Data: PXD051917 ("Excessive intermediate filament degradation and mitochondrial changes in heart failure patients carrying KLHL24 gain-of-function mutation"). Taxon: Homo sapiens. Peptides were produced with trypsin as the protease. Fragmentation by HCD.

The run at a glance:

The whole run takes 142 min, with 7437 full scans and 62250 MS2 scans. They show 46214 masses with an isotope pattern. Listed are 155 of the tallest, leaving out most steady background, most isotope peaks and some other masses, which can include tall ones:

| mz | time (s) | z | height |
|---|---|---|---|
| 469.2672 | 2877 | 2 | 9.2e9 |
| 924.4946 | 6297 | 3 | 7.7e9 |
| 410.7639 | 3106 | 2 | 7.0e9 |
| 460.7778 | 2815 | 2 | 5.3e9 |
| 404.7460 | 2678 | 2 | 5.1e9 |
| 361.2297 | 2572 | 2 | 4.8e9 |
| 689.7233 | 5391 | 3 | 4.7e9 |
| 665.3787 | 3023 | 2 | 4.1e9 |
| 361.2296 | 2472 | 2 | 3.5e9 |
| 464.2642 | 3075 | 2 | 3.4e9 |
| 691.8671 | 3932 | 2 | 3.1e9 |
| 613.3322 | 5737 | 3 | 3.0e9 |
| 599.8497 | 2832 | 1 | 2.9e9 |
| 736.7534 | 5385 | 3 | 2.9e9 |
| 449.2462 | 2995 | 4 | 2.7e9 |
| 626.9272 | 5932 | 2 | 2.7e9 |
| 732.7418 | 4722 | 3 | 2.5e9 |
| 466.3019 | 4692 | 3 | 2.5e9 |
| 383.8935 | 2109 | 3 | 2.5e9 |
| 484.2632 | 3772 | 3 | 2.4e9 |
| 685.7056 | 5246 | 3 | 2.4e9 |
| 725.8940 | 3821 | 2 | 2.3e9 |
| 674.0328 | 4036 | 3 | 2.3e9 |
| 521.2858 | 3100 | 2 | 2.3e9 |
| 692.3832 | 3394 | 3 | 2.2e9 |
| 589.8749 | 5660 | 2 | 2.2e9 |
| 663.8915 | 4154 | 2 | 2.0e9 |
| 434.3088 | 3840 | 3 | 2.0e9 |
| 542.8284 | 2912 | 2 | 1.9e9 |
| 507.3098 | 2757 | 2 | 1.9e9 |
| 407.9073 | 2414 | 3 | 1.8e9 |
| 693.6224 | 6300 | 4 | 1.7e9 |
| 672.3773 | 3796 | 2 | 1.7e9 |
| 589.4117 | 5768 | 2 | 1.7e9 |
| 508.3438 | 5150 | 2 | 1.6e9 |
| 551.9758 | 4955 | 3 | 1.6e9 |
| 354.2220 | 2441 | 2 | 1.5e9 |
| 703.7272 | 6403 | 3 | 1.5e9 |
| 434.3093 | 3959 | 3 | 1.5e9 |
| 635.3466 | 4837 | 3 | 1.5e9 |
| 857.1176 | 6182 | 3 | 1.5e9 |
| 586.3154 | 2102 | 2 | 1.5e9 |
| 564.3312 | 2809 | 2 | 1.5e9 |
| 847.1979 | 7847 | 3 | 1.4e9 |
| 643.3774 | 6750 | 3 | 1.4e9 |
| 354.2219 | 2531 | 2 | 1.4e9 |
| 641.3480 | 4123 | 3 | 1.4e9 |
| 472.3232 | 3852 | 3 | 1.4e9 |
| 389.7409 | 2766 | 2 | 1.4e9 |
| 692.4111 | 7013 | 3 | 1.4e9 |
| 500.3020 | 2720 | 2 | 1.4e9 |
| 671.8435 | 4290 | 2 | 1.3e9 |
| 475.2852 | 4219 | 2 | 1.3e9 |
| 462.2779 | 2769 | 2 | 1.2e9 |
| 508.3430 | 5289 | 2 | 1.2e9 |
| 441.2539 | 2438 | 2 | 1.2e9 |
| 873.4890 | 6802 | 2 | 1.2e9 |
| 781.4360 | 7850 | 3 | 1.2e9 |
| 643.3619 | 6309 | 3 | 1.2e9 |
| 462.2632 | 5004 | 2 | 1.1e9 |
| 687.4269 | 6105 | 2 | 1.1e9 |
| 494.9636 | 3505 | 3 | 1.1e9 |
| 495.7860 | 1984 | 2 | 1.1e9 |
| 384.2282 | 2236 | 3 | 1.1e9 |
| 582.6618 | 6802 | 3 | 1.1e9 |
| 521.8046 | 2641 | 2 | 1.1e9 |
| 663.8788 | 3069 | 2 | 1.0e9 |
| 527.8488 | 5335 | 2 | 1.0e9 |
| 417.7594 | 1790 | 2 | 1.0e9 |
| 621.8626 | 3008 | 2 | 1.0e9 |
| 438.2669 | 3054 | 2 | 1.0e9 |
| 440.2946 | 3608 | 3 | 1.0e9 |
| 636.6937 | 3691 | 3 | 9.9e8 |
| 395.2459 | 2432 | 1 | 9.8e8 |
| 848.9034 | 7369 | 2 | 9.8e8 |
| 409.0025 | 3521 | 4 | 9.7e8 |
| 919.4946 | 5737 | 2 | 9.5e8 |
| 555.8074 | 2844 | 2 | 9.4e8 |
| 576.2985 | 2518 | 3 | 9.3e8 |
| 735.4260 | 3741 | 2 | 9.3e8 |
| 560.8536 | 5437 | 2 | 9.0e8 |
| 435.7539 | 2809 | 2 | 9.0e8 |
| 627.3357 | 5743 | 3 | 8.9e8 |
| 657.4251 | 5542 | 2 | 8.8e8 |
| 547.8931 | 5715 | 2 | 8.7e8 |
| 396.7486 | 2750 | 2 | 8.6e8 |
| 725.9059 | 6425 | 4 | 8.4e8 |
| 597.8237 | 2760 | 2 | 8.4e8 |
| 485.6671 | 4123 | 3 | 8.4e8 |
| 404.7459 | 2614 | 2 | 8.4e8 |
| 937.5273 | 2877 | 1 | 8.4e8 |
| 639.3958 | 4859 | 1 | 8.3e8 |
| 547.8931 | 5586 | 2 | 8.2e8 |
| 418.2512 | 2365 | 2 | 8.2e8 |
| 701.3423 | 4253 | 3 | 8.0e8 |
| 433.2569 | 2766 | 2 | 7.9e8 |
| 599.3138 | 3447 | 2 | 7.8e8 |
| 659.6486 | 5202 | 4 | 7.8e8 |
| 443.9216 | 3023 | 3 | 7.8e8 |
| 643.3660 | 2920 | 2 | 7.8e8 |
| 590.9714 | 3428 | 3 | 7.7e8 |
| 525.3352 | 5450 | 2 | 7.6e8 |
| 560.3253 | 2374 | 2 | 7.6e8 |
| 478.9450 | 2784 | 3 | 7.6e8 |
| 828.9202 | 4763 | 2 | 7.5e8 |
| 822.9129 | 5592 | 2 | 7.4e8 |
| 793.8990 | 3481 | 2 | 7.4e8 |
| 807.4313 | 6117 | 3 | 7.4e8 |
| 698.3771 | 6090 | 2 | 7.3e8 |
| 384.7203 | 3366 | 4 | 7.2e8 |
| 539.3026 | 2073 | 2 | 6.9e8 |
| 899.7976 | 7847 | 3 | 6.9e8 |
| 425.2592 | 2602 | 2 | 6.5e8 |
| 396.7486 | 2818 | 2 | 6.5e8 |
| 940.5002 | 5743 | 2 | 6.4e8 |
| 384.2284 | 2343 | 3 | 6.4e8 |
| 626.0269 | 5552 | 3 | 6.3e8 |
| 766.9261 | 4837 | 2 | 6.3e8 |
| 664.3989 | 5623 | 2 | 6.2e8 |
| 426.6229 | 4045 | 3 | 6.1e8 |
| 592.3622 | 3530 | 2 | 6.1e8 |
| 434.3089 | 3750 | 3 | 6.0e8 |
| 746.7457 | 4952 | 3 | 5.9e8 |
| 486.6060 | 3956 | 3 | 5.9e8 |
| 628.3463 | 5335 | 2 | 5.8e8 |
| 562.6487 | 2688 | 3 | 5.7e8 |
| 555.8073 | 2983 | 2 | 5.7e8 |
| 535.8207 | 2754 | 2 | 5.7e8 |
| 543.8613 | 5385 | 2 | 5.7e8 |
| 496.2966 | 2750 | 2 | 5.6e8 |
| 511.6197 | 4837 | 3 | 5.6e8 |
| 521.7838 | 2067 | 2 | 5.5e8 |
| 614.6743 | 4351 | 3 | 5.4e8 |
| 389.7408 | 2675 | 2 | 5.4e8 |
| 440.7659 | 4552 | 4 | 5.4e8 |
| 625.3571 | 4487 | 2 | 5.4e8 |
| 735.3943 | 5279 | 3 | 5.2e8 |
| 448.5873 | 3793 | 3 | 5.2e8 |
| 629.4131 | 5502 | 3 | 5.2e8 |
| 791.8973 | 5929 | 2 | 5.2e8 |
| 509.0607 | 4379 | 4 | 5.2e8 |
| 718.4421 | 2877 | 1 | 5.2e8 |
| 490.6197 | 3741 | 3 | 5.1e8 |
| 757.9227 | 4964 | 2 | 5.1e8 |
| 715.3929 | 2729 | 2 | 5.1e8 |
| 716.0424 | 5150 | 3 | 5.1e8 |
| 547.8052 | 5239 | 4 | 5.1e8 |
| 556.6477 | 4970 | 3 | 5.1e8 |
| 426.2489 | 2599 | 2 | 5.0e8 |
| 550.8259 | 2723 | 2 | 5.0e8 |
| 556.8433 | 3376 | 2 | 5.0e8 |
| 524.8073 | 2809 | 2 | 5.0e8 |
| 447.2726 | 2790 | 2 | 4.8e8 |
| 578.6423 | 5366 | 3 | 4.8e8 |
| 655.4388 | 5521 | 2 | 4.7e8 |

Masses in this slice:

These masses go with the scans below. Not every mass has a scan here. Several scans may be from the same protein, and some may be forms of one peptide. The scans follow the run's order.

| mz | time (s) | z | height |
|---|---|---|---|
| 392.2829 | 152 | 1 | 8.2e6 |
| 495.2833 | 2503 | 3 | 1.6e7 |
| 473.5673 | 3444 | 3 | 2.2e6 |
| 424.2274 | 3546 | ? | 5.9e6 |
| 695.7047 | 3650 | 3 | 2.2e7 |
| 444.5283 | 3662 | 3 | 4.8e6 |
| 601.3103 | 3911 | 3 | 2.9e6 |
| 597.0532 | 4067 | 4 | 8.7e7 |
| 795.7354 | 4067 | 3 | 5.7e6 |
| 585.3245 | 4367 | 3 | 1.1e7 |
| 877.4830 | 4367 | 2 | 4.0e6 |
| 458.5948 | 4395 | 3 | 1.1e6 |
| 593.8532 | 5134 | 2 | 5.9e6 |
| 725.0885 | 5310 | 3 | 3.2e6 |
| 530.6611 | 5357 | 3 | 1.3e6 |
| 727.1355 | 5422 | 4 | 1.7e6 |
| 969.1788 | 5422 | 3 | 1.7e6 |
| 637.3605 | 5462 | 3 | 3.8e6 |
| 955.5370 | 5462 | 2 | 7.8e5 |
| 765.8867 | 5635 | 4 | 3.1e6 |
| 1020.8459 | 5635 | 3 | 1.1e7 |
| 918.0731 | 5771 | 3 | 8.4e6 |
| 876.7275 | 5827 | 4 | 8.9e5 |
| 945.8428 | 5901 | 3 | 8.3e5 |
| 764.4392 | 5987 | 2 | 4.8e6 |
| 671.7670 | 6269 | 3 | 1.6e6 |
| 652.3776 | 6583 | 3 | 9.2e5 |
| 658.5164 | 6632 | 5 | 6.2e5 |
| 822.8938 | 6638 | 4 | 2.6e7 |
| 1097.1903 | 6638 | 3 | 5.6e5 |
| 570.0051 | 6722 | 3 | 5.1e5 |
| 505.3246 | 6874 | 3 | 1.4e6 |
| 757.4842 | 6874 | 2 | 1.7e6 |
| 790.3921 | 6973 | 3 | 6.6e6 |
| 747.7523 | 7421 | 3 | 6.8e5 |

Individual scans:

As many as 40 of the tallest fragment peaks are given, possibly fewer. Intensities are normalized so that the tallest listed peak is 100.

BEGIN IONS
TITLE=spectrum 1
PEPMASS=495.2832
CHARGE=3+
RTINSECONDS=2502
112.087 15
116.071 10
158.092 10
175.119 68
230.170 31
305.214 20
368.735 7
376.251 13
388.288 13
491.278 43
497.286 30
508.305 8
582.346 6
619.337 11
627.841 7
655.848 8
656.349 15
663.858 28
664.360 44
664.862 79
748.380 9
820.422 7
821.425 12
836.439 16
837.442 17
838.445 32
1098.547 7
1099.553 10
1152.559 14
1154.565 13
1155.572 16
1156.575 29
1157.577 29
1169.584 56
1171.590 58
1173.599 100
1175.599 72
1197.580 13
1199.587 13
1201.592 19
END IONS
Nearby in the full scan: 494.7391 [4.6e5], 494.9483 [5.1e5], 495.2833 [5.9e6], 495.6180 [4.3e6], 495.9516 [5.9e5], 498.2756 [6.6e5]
Explained peaks:
112.087	imm. R-NH3
158.092	y1-NH3
175.119	y1
305.214	intact tag
368.735	y3^2
376.251	b1
491.278	b2
497.286	y5^2
619.337	b3
748.380	b4
First choice: [TMTpro]-ADQEK[TMTpro]ER
Reliability: 99%
Other contenders: -

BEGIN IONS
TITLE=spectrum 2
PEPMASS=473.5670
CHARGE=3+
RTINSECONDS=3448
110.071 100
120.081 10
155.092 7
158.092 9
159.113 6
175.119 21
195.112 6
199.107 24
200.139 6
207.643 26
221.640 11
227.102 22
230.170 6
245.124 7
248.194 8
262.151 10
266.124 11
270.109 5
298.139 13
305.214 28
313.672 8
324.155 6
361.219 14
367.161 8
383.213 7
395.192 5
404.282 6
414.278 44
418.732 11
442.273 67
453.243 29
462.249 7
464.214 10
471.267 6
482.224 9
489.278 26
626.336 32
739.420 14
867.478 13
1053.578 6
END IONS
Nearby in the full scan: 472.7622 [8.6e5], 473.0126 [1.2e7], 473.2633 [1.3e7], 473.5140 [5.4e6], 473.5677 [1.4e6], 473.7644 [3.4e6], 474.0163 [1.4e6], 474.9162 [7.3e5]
Explained peaks: no ion series assigned
First choice: not identified
Several fragments fit a peptide of similar m/z: [TMTpro]-HPPEASVQIHQVSR, 4+, precursor 473.01. Ions: y1 175.119, y2 262.151, y3 361.219, y4 489.278, y5 626.336, y6 739.420, y7 867.478, y9 1053.578

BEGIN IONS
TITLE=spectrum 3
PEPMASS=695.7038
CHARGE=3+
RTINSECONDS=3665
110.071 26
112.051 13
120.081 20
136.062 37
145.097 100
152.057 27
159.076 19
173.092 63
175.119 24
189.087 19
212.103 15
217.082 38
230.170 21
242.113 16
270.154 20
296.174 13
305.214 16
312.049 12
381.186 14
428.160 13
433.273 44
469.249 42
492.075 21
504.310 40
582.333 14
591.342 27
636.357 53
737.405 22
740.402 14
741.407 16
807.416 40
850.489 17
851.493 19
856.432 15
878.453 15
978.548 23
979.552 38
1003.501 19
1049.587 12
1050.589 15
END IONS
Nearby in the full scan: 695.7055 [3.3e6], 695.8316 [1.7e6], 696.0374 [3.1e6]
Explained peaks:
110.071	imm. H
175.119	y1
270.154	y4^2
305.214	intact tag
433.273	b1
504.310	b2
591.342	b3
636.357	y5
737.405	y6
807.416	b5
850.489	y7
878.453	b6
978.548	y9
1049.587	y10
1050.589	y10 isotope
First choice: [TMTpro]-QASTDAGTAGALTPQHVR
Reliability: 99%
Other contenders: -

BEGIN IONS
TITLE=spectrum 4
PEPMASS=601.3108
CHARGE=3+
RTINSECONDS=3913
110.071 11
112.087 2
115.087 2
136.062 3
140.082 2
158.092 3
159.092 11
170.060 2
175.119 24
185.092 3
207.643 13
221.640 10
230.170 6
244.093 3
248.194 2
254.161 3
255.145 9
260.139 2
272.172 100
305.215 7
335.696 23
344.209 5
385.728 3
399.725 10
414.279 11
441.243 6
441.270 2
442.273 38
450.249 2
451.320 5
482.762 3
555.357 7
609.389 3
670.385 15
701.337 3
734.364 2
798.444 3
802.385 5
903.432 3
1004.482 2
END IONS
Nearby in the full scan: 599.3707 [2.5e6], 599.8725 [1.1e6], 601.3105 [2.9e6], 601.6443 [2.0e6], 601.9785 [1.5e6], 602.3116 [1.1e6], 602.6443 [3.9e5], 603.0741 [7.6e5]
Explained peaks:
110.071	imm. H
112.087	imm. R-NH3
158.092	y1-NH3
159.092	imm. W
175.119	y1
221.640	b1^2
244.093	int(DQ)
254.161	y2-H2O
255.145	y2-NH3
272.172	y2
305.215	intact tag
335.696	b3^2
399.725	b4^2
414.279	a1
441.243	b5-H2O^2
442.273	b1
450.249	b5^2
555.357	b2
670.385	b3
701.337	y5
798.444	b4
802.385	y6
903.432	y7
1004.482	y8
First choice: [TMTpro]-HIDQTTTWQDPR
Reliability: 99%
Other contenders: -

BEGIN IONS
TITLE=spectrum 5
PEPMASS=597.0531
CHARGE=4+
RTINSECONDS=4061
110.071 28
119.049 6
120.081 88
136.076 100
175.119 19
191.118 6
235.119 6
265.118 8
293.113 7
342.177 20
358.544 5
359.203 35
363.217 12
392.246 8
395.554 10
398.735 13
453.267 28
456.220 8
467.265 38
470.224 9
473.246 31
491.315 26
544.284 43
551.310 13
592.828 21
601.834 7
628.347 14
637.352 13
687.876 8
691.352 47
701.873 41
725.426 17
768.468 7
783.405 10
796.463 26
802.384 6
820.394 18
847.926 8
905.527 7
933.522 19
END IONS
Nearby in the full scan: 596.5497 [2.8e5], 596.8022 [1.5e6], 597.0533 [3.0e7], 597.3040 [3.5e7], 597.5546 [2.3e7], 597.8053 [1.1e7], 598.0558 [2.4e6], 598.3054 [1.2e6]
Explained peaks:
110.071	imm. H
120.081	imm. F
136.076	imm. Y
175.119	y1
235.119	int(PH)
265.118	int(EY-CO)
293.113	int(EY)
342.177	y3-NH3
359.203	y3
363.217	b4^2
392.246	b1
398.735	b5^2
456.220	y4-NH3
467.265	b6^2
470.224	int(PATAE)
473.246	y4
491.315	b2
544.284	y5
551.310	b8^2
592.828	b9-H2O^2
601.834	b9^2
628.347	b10-H2O^2
637.352	b10^2
691.352	y6
701.873	b11^2
725.426	b4
768.468	a5
783.405	b12^2
796.463	b5
802.384	y7-H2O
820.394	y7
847.926	b13^2
905.527	a6
933.522	b6
First choice: [TMTpro]-SVPHAHPATAEYEFANPSR
Reliability: 99%
Other contenders: -

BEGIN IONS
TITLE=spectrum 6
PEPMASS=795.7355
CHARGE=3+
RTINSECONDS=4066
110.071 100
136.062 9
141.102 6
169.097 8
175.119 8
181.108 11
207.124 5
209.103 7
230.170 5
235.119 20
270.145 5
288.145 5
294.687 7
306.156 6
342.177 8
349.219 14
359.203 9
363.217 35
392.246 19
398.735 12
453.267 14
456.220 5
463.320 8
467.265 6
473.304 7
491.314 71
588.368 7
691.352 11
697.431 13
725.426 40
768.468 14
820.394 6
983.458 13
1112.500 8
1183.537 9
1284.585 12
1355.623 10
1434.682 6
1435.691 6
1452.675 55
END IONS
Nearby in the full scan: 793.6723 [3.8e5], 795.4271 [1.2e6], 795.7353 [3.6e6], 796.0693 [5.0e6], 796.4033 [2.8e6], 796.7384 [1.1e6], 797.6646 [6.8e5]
Same neutral mass as scan 5, at another charge and at about the same time. Recurring here: scan 5's b4, b4^2, b5^2, b6^2, y1, y3, y6 and y7.
Explained peaks:
110.071	imm. H
141.102	int(PA-CO)
169.097	int(PA)
175.119	y1
181.108	int(HA-CO)
207.124	int(PH-CO)
209.103	int(HA)
235.119	int(PH)
270.145	int(PAT)
306.156	int(PHA)
342.177	y3-NH3
359.203	y3
363.217	b4^2
392.246	b1
398.735	b5^2
456.220	y4-NH3
463.320	a2
467.265	b6^2
473.304	b2-H2O
491.314	b2
588.368	b3
691.352	y6
697.431	a4
725.426	b4
820.394	y7
983.458	y8
1112.500	y9
1183.537	y10
1284.585	y11
1355.623	y12
1452.675	y13
First choice: [TMTpro]-SVPHAHPATAEYEFANPSR
Reliability: 99%
Other contenders: -

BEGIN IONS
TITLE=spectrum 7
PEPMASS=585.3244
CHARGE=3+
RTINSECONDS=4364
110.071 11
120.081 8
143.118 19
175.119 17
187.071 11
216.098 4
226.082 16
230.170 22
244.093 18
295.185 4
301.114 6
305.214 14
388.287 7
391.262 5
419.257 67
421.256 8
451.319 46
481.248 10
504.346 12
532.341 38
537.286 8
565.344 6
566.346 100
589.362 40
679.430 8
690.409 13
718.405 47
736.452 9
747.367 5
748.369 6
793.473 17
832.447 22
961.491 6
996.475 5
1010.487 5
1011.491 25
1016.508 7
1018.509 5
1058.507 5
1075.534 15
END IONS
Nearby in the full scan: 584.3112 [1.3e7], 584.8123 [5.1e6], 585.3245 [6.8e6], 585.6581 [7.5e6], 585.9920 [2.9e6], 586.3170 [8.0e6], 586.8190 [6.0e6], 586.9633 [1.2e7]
Explained peaks:
187.071	int(GE)
216.098	int(EN-CO)
226.082	int(EN-H2O)
244.093	int(EN)
301.114	int(GEN)
305.214	intact tag
391.262	a1
419.257	b1
451.319	y1
504.346	a2
532.341	b2
566.346	y2
589.362	b3
679.430	y3
690.409	a4
718.405	b4
736.452	y4
793.473	y5
832.447	b5
961.491	b6
1018.509	b7
1058.507	b8-NH3
1075.534	b8
First choice: [TMTpro]-NIGENEGGIDK[TMTpro]
Reliability: 99%
Other contenders: -

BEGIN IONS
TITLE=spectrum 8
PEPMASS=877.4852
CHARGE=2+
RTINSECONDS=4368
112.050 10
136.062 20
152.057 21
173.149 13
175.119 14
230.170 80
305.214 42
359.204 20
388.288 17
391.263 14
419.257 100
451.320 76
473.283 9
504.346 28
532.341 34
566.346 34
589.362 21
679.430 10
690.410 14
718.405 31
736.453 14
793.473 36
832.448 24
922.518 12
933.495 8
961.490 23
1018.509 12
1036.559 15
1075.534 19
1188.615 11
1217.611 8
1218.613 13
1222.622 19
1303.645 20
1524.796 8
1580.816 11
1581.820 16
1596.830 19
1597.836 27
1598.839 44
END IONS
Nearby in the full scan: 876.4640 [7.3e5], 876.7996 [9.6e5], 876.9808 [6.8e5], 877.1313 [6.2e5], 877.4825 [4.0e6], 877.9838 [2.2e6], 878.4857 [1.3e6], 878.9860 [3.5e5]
The same neutral mass as scan 7, in a different charge state and at about the same time. Shared peaks include scan 7's b6, b7, b8, y1, y2, y3, y4 and y5.
Explained peaks:
305.214	intact tag
391.263	a1
419.257	b1
451.320	y1
504.346	a2
532.341	b2
566.346	y2
589.362	b3
679.430	y3
690.410	a4
718.405	b4
736.453	y4
793.473	y5
832.448	b5
922.518	y6
933.495	a6
961.490	b6
1018.509	b7
1036.559	y7
1075.534	b8
1188.615	b9
1222.622	y9
1303.645	b10
First choice: [TMTpro]-NIGENEGGIDK[TMTpro]
Reliability: 99%
Other contenders: -

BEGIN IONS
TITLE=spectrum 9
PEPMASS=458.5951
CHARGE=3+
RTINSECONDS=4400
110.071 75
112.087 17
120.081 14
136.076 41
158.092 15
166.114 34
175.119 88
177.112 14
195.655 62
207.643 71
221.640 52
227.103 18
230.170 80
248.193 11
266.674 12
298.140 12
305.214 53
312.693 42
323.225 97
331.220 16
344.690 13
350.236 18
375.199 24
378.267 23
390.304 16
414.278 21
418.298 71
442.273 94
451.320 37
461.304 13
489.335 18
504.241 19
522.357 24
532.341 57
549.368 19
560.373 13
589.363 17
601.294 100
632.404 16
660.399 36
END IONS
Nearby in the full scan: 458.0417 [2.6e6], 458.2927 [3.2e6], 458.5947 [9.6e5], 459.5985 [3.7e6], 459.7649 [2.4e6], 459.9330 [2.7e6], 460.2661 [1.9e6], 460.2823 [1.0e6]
Explained peaks:
112.087	imm. R-NH3
158.092	y1-NH3
175.119	y1
298.140	int(PEA)
305.214	intact tag
375.199	y3
390.304	a1
418.298	b1
504.241	y4
532.341	b2
601.294	y5
632.404	a3
660.399	b3
First choice: [TMTpro]-INQLPEAER
Reliability: 99%
Other contenders: -

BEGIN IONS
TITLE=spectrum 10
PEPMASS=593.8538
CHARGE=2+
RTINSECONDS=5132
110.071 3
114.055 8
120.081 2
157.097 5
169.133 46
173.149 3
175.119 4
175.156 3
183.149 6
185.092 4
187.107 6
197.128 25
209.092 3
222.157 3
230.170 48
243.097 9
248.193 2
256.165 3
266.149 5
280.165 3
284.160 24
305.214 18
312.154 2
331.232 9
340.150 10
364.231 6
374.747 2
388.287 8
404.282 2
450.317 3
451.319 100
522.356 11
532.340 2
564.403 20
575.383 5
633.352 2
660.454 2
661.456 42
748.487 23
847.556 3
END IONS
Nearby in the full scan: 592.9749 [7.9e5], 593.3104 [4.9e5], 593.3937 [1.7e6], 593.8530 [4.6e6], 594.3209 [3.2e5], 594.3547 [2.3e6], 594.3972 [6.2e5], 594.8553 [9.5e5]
Explained peaks:
114.055	b1
157.097	int(SP-CO)
169.133	int(PV-CO)
185.092	int(SP)
187.107	int(VS)
197.128	int(PV)
243.097	b2
266.149	int(PVS-H2O)
284.160	int(PVS)
305.214	intact tag
312.154	a3
340.150	b3
374.747	y4^2
451.319	y1
564.403	y2
661.456	y3
748.487	y4
847.556	y5
First choice: [Acetyl]-AEPVSPLK[TMTpro]
Reliability: 99%
Other contenders: -

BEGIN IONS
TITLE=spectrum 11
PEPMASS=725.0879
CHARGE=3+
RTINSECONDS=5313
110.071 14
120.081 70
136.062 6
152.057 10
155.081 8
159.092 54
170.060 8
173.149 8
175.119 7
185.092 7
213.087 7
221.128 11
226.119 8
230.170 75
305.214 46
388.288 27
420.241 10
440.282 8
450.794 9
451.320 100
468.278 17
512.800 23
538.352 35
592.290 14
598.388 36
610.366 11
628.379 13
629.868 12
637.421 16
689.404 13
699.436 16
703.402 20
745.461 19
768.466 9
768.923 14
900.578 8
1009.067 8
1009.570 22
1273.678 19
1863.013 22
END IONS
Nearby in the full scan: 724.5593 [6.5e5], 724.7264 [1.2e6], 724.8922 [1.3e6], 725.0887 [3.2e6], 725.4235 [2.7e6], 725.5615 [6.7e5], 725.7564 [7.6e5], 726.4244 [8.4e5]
Explained peaks:
120.081	imm. F
305.214	intact tag
440.282	a1
450.794	b2^2
451.320	y1
468.278	b1
538.352	y2
629.868	b6^2
637.421	y3
703.402	b7^2
768.466	y4
768.923	b8^2
900.578	b2
1273.678	y9
First choice: [TMTpro]-YK[TMTpro]PSSSFMVSK[TMTpro]
Reliability: 99%
Other contenders: -

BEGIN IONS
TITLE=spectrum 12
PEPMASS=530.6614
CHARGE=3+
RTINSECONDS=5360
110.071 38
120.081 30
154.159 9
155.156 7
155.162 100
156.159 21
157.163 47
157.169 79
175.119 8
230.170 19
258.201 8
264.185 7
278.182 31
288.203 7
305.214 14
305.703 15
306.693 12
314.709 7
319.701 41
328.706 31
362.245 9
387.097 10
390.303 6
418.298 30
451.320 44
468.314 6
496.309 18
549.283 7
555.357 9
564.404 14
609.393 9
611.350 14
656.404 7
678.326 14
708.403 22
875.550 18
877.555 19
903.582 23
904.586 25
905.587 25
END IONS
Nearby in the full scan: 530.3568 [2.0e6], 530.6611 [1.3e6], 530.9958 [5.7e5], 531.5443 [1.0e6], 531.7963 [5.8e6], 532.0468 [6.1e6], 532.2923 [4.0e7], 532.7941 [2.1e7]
Explained peaks:
110.071	imm. H
278.182	b2^2
305.214	intact tag
319.701	b3-H2O^2
328.706	b3^2
390.303	a1
418.298	b1
451.320	y1
555.357	b2
611.350	y2
656.404	b3
708.403	y3
First choice: [TMTpro]-LHTLIPC[Carbamidomethyl]K[TMTpro]
Reliability: 99%
Other contenders: -

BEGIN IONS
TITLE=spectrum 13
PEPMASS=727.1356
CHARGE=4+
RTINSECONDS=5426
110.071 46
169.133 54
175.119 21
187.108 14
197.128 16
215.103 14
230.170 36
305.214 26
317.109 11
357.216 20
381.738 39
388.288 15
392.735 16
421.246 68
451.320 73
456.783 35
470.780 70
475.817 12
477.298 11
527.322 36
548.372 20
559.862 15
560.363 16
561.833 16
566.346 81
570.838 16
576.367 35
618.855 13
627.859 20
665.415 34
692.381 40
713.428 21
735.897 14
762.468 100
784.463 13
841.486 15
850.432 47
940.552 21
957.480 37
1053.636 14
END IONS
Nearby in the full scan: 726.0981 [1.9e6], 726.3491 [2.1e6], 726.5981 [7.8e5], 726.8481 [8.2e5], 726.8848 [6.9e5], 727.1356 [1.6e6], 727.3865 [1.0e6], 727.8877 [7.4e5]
Explained peaks:
110.071	imm. H
169.133	int(PV-CO)
187.108	int(DV-CO)
197.128	int(PV)
215.103	int(DV)
305.214	intact tag
317.109	int(SGGD)
357.216	b4^2
381.738	y4^2
392.735	b5^2
421.246	b6^2
451.320	y1
470.780	b7^2
477.298	b2
527.322	b8^2
548.372	a3
561.833	b9-H2O^2
566.346	y2
570.838	b9^2
576.367	b3
618.855	b10-H2O^2
627.859	b10^2
665.415	y3
692.381	b11^2
713.428	b4
735.897	b12^2
762.468	y4
784.463	b5
841.486	b6
850.432	b15^2
940.552	b7
957.480	b17^2
1053.636	b8
First choice: [TMTpro]-TAVHAGVISNESGGDVDVMPVDK[TMTpro]
Reliability: 99%
Other contenders: -

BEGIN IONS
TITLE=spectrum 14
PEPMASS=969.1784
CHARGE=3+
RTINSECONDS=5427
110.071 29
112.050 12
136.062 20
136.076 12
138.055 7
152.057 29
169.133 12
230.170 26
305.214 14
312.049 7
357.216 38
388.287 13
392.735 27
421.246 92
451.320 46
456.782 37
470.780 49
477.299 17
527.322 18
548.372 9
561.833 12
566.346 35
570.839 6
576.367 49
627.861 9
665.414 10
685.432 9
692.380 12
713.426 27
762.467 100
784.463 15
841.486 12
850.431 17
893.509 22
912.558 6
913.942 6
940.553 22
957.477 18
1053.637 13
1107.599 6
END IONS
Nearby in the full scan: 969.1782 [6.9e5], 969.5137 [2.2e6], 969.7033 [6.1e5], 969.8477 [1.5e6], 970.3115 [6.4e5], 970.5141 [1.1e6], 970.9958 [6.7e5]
The same neutral mass as scan 13, at another charge and at about the same time. Shared peaks include scan 13's b10^2, b11^2, b15^2, b17^2, y1, y2, y3 and y4.
Explained peaks:
110.071	imm. H
305.214	intact tag
357.216	b4^2
392.735	b5^2
421.246	b6^2
451.320	y1
470.780	b7^2
477.299	b2
527.322	b8^2
548.372	a3
561.833	b9-H2O^2
566.346	y2
570.839	b9^2
576.367	b3
627.861	b10^2
665.414	y3
685.432	a4
692.380	b11^2
713.426	b4
762.467	y4
784.463	b5
841.486	b6
850.431	b15^2
893.509	y5
912.558	a7
940.553	b7
957.477	b17^2
1053.637	b8
1107.599	y7
First choice: [TMTpro]-TAVHAGVISNESGGDVDVMPVDK[TMTpro]
Reliability: 99%
Other contenders: -

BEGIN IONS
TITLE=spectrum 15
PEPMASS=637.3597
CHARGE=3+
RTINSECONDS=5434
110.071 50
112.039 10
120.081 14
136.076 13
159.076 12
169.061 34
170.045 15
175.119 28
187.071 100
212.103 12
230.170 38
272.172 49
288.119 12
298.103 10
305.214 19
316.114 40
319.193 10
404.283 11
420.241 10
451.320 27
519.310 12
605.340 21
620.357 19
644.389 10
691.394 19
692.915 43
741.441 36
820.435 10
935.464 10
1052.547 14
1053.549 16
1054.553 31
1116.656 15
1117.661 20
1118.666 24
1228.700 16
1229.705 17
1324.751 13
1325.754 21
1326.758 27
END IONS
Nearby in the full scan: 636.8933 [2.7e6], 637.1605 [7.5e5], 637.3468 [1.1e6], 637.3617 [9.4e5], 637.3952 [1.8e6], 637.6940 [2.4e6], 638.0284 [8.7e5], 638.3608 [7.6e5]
Explained peaks:
159.076	a2
169.061	b2-H2O
175.119	y1
187.071	b2
212.103	int(PN)
272.172	y2
288.119	a3
298.103	b3-H2O
305.214	intact tag
316.114	b3
644.389	y8^2
692.915	y9^2
741.441	y10^2
First choice: [Acetyl]-SGELPPNINIK[TMTpro]EPR
Reliability: 99%
Other contenders: -

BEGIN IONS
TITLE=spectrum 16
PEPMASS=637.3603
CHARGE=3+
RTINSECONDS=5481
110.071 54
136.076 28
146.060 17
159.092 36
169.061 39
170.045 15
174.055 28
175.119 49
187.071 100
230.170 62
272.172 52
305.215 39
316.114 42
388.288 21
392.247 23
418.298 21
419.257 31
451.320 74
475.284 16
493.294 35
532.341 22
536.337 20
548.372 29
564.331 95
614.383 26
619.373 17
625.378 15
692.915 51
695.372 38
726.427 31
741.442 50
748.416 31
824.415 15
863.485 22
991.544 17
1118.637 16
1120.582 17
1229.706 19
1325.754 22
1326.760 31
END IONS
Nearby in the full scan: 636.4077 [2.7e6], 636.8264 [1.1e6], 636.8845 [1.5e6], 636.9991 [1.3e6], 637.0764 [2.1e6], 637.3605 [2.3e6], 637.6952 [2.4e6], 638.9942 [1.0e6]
Same precursor as scan 15. The peaks in common include that scan's b2, b3, y1, y2, y9^2 and y10^2.
Explained peaks:
169.061	b2-H2O
175.119	y1
187.071	b2
272.172	y2
305.215	intact tag
316.114	b3
692.915	y9^2
741.442	y10^2
First choice: [Acetyl]-SGELPPNINIK[TMTpro]EPR
Reliability: 90%
Other contenders: -
Likely also present: [TMTpro]-STAMEETAIWEQHTVTLHR, 4+, precursor 636.83. Ions: b2 493.294, b3 564.331, y5 625.378, b4 695.372, y6 726.427, b5 824.415, y7 863.485, y8 991.544, y9 1120.582

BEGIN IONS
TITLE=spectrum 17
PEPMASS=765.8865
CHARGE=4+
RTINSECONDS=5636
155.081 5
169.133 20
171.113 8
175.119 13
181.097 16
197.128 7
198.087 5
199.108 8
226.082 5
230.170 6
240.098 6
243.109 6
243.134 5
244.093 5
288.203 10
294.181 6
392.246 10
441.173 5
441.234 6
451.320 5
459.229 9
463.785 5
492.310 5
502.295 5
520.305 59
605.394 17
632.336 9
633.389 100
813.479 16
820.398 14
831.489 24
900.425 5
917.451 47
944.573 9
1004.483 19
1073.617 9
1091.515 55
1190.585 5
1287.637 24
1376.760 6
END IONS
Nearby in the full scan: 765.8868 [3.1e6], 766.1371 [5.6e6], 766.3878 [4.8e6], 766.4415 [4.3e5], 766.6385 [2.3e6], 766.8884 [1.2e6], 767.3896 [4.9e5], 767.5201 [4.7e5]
Explained peaks:
155.081	int(PG)
169.133	int(PV-CO)
171.113	int(PT-CO)
175.119	y1
181.097	int(PT-H2O)
197.128	int(PV)
199.108	int(PT)
243.109	int(QN)
243.134	int(LE)
244.093	int(QD)
288.203	y2
392.246	b1
441.234	int(PTLE)
459.229	y8^2
492.310	a2
502.295	b2-H2O
520.305	b2
605.394	a3
632.336	y5
633.389	b3
813.479	b5-H2O
820.398	y7
831.489	b5
900.425	y8-NH3
917.451	y8
944.573	b6
1004.483	y9
1073.617	b7
1091.515	y10
1190.585	y11
1287.637	y12
First choice: [TMTpro]-SQLPTLEQDGGTQNPVSSPGMSQELR
Reliability: 99%
Other contenders: -

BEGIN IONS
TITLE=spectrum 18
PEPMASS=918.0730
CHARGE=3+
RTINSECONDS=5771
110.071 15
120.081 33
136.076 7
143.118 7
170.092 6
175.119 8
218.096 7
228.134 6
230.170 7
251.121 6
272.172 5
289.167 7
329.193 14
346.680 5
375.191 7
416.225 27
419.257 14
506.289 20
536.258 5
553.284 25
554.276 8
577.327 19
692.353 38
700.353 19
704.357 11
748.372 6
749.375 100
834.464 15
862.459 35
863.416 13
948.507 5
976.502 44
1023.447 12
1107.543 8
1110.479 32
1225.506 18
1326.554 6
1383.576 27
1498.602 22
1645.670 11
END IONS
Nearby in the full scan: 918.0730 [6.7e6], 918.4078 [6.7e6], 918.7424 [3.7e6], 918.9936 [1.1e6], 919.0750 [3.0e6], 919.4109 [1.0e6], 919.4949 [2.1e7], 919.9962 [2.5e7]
Explained peaks:
110.071	imm. H
120.081	imm. F
136.076	imm. Y
175.119	y1
228.134	int(LN)
272.172	y2
329.193	y3
416.225	y4
419.257	b1
506.289	b2
536.258	y5-NH3
553.284	y5
577.327	b3
692.353	b4
700.353	y6
749.375	b5
834.464	a6
862.459	b6
863.416	y7
948.507	a7
976.502	b7
1023.447	y8
1107.543	b8
1110.479	y9
1225.506	y10
1326.554	y11
1383.576	y12
1498.602	y13
1645.670	y14
First choice: [TMTpro]-NSADGLNMFDGTDSC[Carbamidomethyl]YFHSGPR
Reliability: 99%
Other contenders: -

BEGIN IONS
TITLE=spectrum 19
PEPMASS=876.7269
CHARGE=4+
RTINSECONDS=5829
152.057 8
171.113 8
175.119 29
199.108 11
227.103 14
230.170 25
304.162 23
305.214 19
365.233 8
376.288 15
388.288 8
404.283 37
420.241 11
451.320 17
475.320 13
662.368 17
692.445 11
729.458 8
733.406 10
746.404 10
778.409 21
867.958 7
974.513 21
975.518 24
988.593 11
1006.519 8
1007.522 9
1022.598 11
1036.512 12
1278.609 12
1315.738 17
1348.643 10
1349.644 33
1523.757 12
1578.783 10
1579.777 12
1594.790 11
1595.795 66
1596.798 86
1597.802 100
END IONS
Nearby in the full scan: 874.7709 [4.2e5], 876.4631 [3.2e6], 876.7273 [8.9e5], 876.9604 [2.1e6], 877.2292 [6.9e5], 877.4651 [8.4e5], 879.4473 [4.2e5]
Explained peaks:
175.119	y1
305.214	intact tag
420.241	b1
662.368	b3
692.445	y6
729.458	int(PGAAK[TMTpro])
733.406	b4
988.593	y9
1022.598	y17^2
1036.512	b7
1315.738	y12
First choice: [TMTpro]-DLEASSEPEPTPGAAK[TMTpro]PETPQAPPLLPR
Reliability: 90%
Other contenders: -
Likely also present: [TMTpro]-VAGMDVELTVEER, 2+, precursor 876.46. Ions: y2 304.162, b2 475.320, y6 746.404, b5 778.409, y8 974.513, b7 1006.519, y12 1348.643

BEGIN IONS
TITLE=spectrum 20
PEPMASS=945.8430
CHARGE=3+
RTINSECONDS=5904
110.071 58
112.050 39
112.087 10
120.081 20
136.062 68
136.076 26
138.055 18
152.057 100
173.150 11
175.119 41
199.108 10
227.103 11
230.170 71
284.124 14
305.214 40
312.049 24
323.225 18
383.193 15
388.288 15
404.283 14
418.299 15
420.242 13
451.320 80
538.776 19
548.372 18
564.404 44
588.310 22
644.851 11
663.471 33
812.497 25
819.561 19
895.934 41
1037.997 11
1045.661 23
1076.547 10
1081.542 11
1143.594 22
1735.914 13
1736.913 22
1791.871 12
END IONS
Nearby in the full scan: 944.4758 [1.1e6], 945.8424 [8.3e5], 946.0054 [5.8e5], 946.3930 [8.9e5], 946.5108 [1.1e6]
Explained peaks:
112.087	imm. R-NH3
284.124	int(PEG)
305.214	intact tag
383.193	int(PEGV)
420.242	b1
451.320	y1
538.776	b6^2
564.404	y2
588.310	b7^2
644.851	b8^2
663.471	y3
819.561	y5
895.934	b13^2
1045.661	y7
1076.547	b6
First choice: [TMTpro]-DRWGQEVISGNEDPEGVVLK[TMTpro]
Reliability: 90%
Other contenders: -

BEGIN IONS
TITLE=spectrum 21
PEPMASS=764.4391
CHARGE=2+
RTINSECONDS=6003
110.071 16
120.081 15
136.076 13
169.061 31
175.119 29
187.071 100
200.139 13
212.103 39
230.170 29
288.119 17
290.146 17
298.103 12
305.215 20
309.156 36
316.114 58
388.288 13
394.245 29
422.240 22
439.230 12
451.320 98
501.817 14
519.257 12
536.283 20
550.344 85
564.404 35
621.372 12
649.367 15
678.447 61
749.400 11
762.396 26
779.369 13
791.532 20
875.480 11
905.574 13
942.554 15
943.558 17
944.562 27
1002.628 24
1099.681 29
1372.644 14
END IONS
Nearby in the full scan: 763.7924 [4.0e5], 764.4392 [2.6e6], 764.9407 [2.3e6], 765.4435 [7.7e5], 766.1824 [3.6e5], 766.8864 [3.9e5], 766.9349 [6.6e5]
Compared with scan 15, the neutral mass is about 382.19 Da lighter. Shared peaks include scan 15's b2 and b3. Moved by the same mass, divided by the ion's charge: that scan's y9^2 to 501.817 (y6^2 here), y10^2 to 550.344 (y7^2 here).
Explained peaks:
169.061	b2-H2O
187.071	b2
212.103	int(PN)
288.119	a3
298.103	b3-H2O
305.215	intact tag
309.156	int(PPN)
316.114	b3
422.240	int(LPPN)
439.230	int(PNIN)
451.320	y1
501.817	y6^2
536.283	int(PPNIN)
550.344	y7^2
564.404	y2
649.367	int(PPNINI)
678.447	y3
791.532	y4
905.574	y5
1002.628	y6
1099.681	y7
First choice: [Acetyl]-SGELPPNINIK[TMTpro]
Reliability: 99%
Other contenders: -

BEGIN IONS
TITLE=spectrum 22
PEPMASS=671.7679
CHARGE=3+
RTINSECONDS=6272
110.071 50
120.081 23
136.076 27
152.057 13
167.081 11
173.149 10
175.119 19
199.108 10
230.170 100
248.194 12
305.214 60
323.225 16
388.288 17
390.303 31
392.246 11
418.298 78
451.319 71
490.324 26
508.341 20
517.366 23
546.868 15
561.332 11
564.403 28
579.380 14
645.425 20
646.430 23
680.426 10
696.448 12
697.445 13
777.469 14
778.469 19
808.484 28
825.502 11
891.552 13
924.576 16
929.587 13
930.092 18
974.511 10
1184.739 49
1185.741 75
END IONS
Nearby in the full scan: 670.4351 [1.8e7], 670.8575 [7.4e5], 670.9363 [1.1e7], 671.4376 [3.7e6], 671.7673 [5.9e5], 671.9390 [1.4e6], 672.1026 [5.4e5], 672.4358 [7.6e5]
Explained peaks:
305.214	intact tag
390.303	a1
418.298	b1
451.319	y1
490.324	b3^2
508.341	y2
546.868	b4^2
579.380	y3
680.426	y4
808.484	y6
First choice: [TMTpro]-LK[TMTpro]ELIGATAGK[TMTpro]
Reliability: 99%
Other contenders: -

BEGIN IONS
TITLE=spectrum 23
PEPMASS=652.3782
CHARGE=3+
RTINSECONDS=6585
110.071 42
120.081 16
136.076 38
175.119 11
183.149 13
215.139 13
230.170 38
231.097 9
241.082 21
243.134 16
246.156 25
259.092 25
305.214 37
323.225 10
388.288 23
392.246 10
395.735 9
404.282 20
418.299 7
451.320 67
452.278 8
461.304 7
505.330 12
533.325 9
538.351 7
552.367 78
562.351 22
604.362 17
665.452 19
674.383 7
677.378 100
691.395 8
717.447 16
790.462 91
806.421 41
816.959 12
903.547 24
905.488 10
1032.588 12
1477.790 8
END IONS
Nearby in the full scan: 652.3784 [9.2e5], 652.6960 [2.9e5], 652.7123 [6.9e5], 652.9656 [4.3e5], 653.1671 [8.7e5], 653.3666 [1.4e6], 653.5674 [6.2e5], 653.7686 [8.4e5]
Explained peaks:
215.139	int(IT)
231.097	int(EE-CO)
241.082	int(EE-H2O)
243.134	int(LE)
259.092	int(EE)
305.214	intact tag
404.282	b1
451.320	y1
461.304	b2
552.367	y2
562.351	b3
665.452	y3
677.378	b4
790.462	b5
903.547	b6
1032.588	b7
1477.790	y10-NH3
First choice: [TMTpro]-VGTDLLEEEITK[TMTpro]
Reliability: 99%
Other contenders: -

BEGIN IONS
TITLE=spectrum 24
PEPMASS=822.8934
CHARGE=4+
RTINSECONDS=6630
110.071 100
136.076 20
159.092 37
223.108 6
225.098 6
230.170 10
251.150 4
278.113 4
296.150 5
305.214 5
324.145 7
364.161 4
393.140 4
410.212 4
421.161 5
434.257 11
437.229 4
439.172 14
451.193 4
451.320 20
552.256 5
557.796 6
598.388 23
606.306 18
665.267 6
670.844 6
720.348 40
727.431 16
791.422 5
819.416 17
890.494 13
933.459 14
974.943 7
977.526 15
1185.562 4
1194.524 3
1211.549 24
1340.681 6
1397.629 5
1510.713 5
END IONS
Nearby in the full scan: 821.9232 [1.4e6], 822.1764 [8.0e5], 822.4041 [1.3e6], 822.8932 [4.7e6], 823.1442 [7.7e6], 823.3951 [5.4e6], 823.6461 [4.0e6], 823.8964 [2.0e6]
Explained peaks:
110.071	imm. H
136.076	imm. Y
159.092	imm. W
225.098	int(HS)
251.150	int(IH)
278.113	int(NY)
296.150	int(HW-CO)
305.214	intact tag
324.145	int(HW)
364.161	int(PEH)
393.140	int(NYD)
434.257	b1
437.229	int(WIH)
439.172	int(HWD)
451.193	int(PEHS)
451.320	y1
552.256	int(DWIH)
557.796	y6^2
598.388	y2
606.306	b3
670.844	y8^2
720.348	b4
727.431	y3
791.422	a5
819.416	b5
890.494	y4
933.459	b6
974.943	b13^2
977.526	y5
1194.524	b8-NH3
1211.549	b8
1340.681	y8
1397.629	b9
1510.713	b10
First choice: [TMTpro]-EGDNVNYDWIHWDPEHSYEFK[TMTpro]
Reliability: 99%
Other contenders: -

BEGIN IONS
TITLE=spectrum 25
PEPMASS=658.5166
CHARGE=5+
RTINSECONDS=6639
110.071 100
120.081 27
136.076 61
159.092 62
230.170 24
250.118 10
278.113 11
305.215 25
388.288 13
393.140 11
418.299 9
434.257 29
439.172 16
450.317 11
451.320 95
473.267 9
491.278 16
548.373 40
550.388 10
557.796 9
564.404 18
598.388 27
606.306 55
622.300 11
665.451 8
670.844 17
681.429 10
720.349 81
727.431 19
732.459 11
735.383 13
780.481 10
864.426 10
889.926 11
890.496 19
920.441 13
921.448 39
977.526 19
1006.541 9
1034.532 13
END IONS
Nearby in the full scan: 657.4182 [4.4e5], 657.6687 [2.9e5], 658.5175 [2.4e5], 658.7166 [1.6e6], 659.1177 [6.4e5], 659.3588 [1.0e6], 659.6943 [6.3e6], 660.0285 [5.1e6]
Same neutral mass as scan 24, in a different charge state and at about the same time. Shared peaks include that scan's b4, y1, y2, y3, y4, y5, y6^2 and y8^2.
Explained peaks:
110.071	imm. H
120.081	imm. F
136.076	imm. Y
159.092	imm. W
250.118	int(NY-CO)
278.113	int(NY)
305.215	intact tag
393.140	int(NYD)
434.257	b1
439.172	int(HWD)
451.320	y1
473.267	b2-H2O
491.278	b2
557.796	y6^2
598.388	y2
606.306	b3
670.844	y8^2
720.349	b4
727.431	y3
889.926	y11^2
890.496	y4
977.526	y5
First choice: [TMTpro]-EGDNVNYDWIHWDPEHSYEFK[TMTpro]
Reliability: 99%
Other contenders: -

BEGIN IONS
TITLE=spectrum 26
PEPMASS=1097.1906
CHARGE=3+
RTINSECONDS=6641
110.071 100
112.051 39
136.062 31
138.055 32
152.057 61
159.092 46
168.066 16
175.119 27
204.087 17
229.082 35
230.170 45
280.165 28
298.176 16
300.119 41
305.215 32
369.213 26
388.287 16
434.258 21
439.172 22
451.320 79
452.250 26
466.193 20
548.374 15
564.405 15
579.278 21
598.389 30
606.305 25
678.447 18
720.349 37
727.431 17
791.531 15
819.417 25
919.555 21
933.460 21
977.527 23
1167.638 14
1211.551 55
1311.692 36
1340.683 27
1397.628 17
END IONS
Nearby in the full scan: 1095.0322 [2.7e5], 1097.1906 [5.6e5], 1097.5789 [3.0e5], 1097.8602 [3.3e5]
Explained peaks:
110.071	imm. H
159.092	imm. W
305.215	intact tag
434.258	b1
439.172	int(HWD)
451.320	y1
598.389	y2
606.305	b3
720.349	b4
727.431	y3
819.417	b5
933.460	b6
977.527	y5
1211.551	b8
1340.683	y8
1397.628	b9
First choice: [TMTpro]-EGDNVNYDWIHWDPEHSYEFK[TMTpro] via the M+1 peak
Reliability: 99%
Other contenders: -

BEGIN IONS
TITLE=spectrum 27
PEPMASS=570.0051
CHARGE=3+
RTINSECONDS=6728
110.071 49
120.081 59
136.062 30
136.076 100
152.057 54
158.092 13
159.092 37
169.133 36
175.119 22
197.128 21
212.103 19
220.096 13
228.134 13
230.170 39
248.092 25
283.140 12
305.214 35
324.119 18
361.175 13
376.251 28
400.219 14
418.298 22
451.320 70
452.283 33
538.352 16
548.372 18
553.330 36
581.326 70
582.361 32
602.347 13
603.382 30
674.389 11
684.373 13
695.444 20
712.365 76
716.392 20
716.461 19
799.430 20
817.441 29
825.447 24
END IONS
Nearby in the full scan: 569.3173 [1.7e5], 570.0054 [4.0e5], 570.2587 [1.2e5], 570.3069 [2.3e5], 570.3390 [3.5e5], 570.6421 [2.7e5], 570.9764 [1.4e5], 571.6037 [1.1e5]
Explained peaks:
120.081	imm. F
136.076	imm. Y
305.214	intact tag
451.320	y1
452.283	b1
553.330	b2
582.361	y2
695.444	y3
716.392	b3
799.430	b4-H2O
817.441	b4
First choice: [TMTpro]-FTYTPVLMK[TMTpro]
Reliability: 99%
Other contenders: -

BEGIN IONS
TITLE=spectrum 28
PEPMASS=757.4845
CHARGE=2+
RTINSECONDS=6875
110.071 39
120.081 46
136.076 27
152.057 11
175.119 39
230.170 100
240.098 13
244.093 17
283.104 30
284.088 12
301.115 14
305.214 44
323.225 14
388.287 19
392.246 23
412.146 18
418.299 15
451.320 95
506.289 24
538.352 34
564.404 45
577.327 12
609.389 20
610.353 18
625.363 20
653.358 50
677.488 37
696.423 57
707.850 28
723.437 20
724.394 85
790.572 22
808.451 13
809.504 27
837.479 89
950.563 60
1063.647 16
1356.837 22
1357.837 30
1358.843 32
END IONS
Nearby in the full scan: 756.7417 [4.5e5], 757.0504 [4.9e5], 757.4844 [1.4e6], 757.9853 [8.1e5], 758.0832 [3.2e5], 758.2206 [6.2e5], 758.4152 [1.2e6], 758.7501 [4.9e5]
Explained peaks:
120.081	imm. F
305.214	intact tag
392.246	b1
451.320	y1
506.289	b2
564.404	y2
625.363	a3
653.358	b3
677.488	y3
724.394	b4
790.572	y4
837.479	b5
950.563	b6
1063.647	b7
First choice: [TMTpro]-SNFALLLK[TMTpro]
Reliability: 99%
Other contenders: -

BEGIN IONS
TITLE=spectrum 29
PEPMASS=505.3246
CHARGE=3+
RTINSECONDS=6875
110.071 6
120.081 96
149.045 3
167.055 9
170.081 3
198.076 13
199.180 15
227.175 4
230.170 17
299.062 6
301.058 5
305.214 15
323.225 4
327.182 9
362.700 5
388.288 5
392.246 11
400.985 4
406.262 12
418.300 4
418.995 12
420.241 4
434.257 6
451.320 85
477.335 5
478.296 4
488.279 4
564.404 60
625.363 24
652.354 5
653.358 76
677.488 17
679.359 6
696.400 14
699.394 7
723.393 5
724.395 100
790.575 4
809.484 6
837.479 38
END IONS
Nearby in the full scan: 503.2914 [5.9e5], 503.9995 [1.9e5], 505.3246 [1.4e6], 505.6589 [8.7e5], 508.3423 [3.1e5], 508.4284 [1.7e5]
The same neutral mass as scan 28, in a different charge state and at about the same time. Shared peaks include scan 28's b1, b3, b4, b5, y1, y2, y3 and y4.
Explained peaks:
120.081	imm. F
199.180	int(LL-CO)
227.175	int(LL)
305.214	intact tag
392.246	b1
451.320	y1
478.296	a2
488.279	b2-H2O
564.404	y2
625.363	a3
653.358	b3
677.488	y3
696.400	a4
724.395	b4
790.575	y4
809.484	a5
837.479	b5
First choice: [TMTpro]-SNFALLLK[TMTpro]
Reliability: 99%
Other contenders: -

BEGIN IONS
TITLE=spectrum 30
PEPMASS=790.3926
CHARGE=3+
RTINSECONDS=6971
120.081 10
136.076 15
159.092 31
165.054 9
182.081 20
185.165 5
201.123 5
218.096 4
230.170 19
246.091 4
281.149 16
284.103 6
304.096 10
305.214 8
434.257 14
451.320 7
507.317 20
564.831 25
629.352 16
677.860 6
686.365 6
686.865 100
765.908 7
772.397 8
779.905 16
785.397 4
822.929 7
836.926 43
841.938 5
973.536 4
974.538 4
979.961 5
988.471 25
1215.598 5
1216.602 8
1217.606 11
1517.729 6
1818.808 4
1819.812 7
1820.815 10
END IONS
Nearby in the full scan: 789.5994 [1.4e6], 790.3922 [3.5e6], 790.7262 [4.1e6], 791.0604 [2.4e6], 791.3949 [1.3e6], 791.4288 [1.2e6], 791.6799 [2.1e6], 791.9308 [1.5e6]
Explained peaks:
120.081	imm. F
136.076	imm. Y
159.092	imm. W
182.081	y1
218.096	int(NM-CO)
246.091	int(NM)
281.149	y2
304.096	int(MGD)
305.214	intact tag
434.257	b1
507.317	b3^2
564.831	b4^2
629.352	b5^2
677.860	b6-H2O^2
686.865	b6^2
779.905	b7^2
836.926	b8^2
979.961	b11-NH3^2
988.471	b11^2
First choice: [TMTpro]-EFK[TMTpro]DEDWNMGDIVY
Reliability: 99%
Other contenders: -

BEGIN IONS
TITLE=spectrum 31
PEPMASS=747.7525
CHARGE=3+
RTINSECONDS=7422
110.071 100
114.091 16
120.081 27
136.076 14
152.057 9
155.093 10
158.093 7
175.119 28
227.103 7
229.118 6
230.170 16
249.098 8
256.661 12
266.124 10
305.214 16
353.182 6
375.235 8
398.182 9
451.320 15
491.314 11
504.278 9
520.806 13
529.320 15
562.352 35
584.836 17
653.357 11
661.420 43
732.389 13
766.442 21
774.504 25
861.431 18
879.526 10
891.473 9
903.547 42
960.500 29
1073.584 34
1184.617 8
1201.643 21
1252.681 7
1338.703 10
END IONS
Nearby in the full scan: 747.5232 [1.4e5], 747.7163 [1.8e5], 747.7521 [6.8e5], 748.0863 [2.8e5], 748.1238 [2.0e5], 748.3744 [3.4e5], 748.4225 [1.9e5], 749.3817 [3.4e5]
Explained peaks:
110.071	imm. H
158.093	y1-NH3
175.119	y1
229.118	int(VE)
266.124	int(HQ)
305.214	intact tag
375.235	y3
491.314	b2
504.278	y4
520.806	b7^2
562.352	b3
584.836	b8^2
661.420	b4
732.389	y6
774.504	b5
861.431	y7
903.547	b6
960.500	y8
1073.584	y9
1184.617	y10-NH3
1201.643	y10
1338.703	y11
First choice: [TMTpro]-SVAVLEHQLVEVEETVR
Reliability: 99%
Other contenders: -

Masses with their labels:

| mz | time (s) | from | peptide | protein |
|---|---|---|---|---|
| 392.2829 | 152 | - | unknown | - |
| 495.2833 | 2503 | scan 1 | [TMTpro]-ADQEK[TMTpro]ER | FAF2 |
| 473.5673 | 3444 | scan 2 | unknown | - |
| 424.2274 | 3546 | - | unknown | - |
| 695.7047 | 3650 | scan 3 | [TMTpro]-QASTDAGTAGALTPQHVR | YAP1 |
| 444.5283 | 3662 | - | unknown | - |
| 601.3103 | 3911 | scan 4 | [TMTpro]-HIDQTTTWQDPR | YAP1 |
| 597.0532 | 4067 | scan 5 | [TMTpro]-SVPHAHPATAEYEFANPSR | HSPB2 |
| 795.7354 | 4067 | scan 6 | [TMTpro]-SVPHAHPATAEYEFANPSR | HSPB2 |
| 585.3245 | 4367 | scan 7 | [TMTpro]-NIGENEGGIDK[TMTpro] | GBE1 |
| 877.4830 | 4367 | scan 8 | [TMTpro]-NIGENEGGIDK[TMTpro] | GBE1 |
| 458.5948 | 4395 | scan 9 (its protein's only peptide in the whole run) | [TMTpro]-INQLPEAER | TMEM126A (rests on one peptide) |
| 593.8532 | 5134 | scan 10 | [Acetyl]-AEPVSPLK[TMTpro] | MFN1 |
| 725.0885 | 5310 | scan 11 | [TMTpro]-YK[TMTpro]PSSSFMVSK[TMTpro] | CRISPLD2 |
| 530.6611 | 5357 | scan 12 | [TMTpro]-LHTLIPC[Carbamidomethyl]K[TMTpro] | MFN1 |
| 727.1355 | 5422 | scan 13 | [TMTpro]-TAVHAGVISNESGGDVDVMPVDK[TMTpro] | CRISPLD2 |
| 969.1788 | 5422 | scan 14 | [TMTpro]-TAVHAGVISNESGGDVDVMPVDK[TMTpro] | CRISPLD2 |
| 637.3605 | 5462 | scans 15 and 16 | [Acetyl]-SGELPPNINIK[TMTpro]EPR | SFXN1 |
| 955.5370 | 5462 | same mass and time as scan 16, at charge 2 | [Acetyl]-SGELPPNINIK[TMTpro]EPR | SFXN1 |
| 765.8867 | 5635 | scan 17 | [TMTpro]-SQLPTLEQDGGTQNPVSSPGMSQELR | YAP1 |
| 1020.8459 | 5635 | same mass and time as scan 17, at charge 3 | [TMTpro]-SQLPTLEQDGGTQNPVSSPGMSQELR | YAP1 |
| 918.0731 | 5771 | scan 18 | [TMTpro]-NSADGLNMFDGTDSC[Carbamidomethyl]YFHSGPR | GBE1 |
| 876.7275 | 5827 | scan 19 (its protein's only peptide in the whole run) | [TMTpro]-DLEASSEPEPTPGAAK[TMTpro]PETPQAPPLLPR | SYNJ2 (rests on one peptide) |
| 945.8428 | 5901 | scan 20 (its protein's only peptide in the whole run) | [TMTpro]-DRWGQEVISGNEDPEGVVLK[TMTpro] | DDR1 (rests on one peptide) |
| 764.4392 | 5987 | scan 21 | [Acetyl]-SGELPPNINIK[TMTpro] | SFXN1 |
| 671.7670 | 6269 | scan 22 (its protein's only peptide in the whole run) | [TMTpro]-LK[TMTpro]ELIGATAGK[TMTpro] | ASL (rests on one peptide) |
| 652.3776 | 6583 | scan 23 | [TMTpro]-VGTDLLEEEITK[TMTpro] | EEF1D |
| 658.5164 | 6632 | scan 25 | [TMTpro]-EGDNVNYDWIHWDPEHSYEFK[TMTpro] | GBE1 |
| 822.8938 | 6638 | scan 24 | [TMTpro]-EGDNVNYDWIHWDPEHSYEFK[TMTpro] | GBE1 |
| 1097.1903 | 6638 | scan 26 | [TMTpro]-EGDNVNYDWIHWDPEHSYEFK[TMTpro] via the M+1 peak | GBE1 |
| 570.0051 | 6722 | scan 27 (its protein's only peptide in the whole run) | [TMTpro]-FTYTPVLMK[TMTpro] | NFATC3 (rests on one peptide) |
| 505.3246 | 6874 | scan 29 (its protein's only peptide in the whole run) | [TMTpro]-SNFALLLK[TMTpro] | CYP20A1 (rests on one peptide) |
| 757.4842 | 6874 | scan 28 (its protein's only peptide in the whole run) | [TMTpro]-SNFALLLK[TMTpro] | CYP20A1 (rests on one peptide) |
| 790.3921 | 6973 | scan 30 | [TMTpro]-EFK[TMTpro]DEDWNMGDIVY | GBE1 |
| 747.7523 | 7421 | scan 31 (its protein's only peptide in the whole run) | [TMTpro]-SVAVLEHQLVEVEETVR | TRIM72 (rests on one peptide) |

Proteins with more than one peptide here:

- Scans 3, 4 and 17: 3 peptides of Transcriptional coactivator YAP1 (YAP1, P46937). These scans cover residues 107-124, 192-203 and 350-375 of its 504 residues.
- Scans 7, 8, 18, 24, 25, 26 and 30: 4 peptides of 1,4-alpha-glucan-branching enzyme (GBE1, Q04446). These scans cover residues 58-68, 167-187, 295-316 and 449-462 of its 702 residues.
- Scans 10 and 12: 2 peptides of Mitofusin-1 (MFN1, Q8IWA4). These scans cover residues 2-9 and 492-499 of its 741 residues.
- Scans 11, 13 and 14: 2 peptides of Cysteine-rich secretory protein LCCL domain-containing 2 (CRISPLD2, Q9H0B8). These scans cover residues 373-383 and 442-464 of its 497 residues.
- Scans 15, 16 and 21: 2 peptides of Sideroflexin-1 (SFXN1, Q9H9B4). These scans cover residues 2-15 of its 322 residues.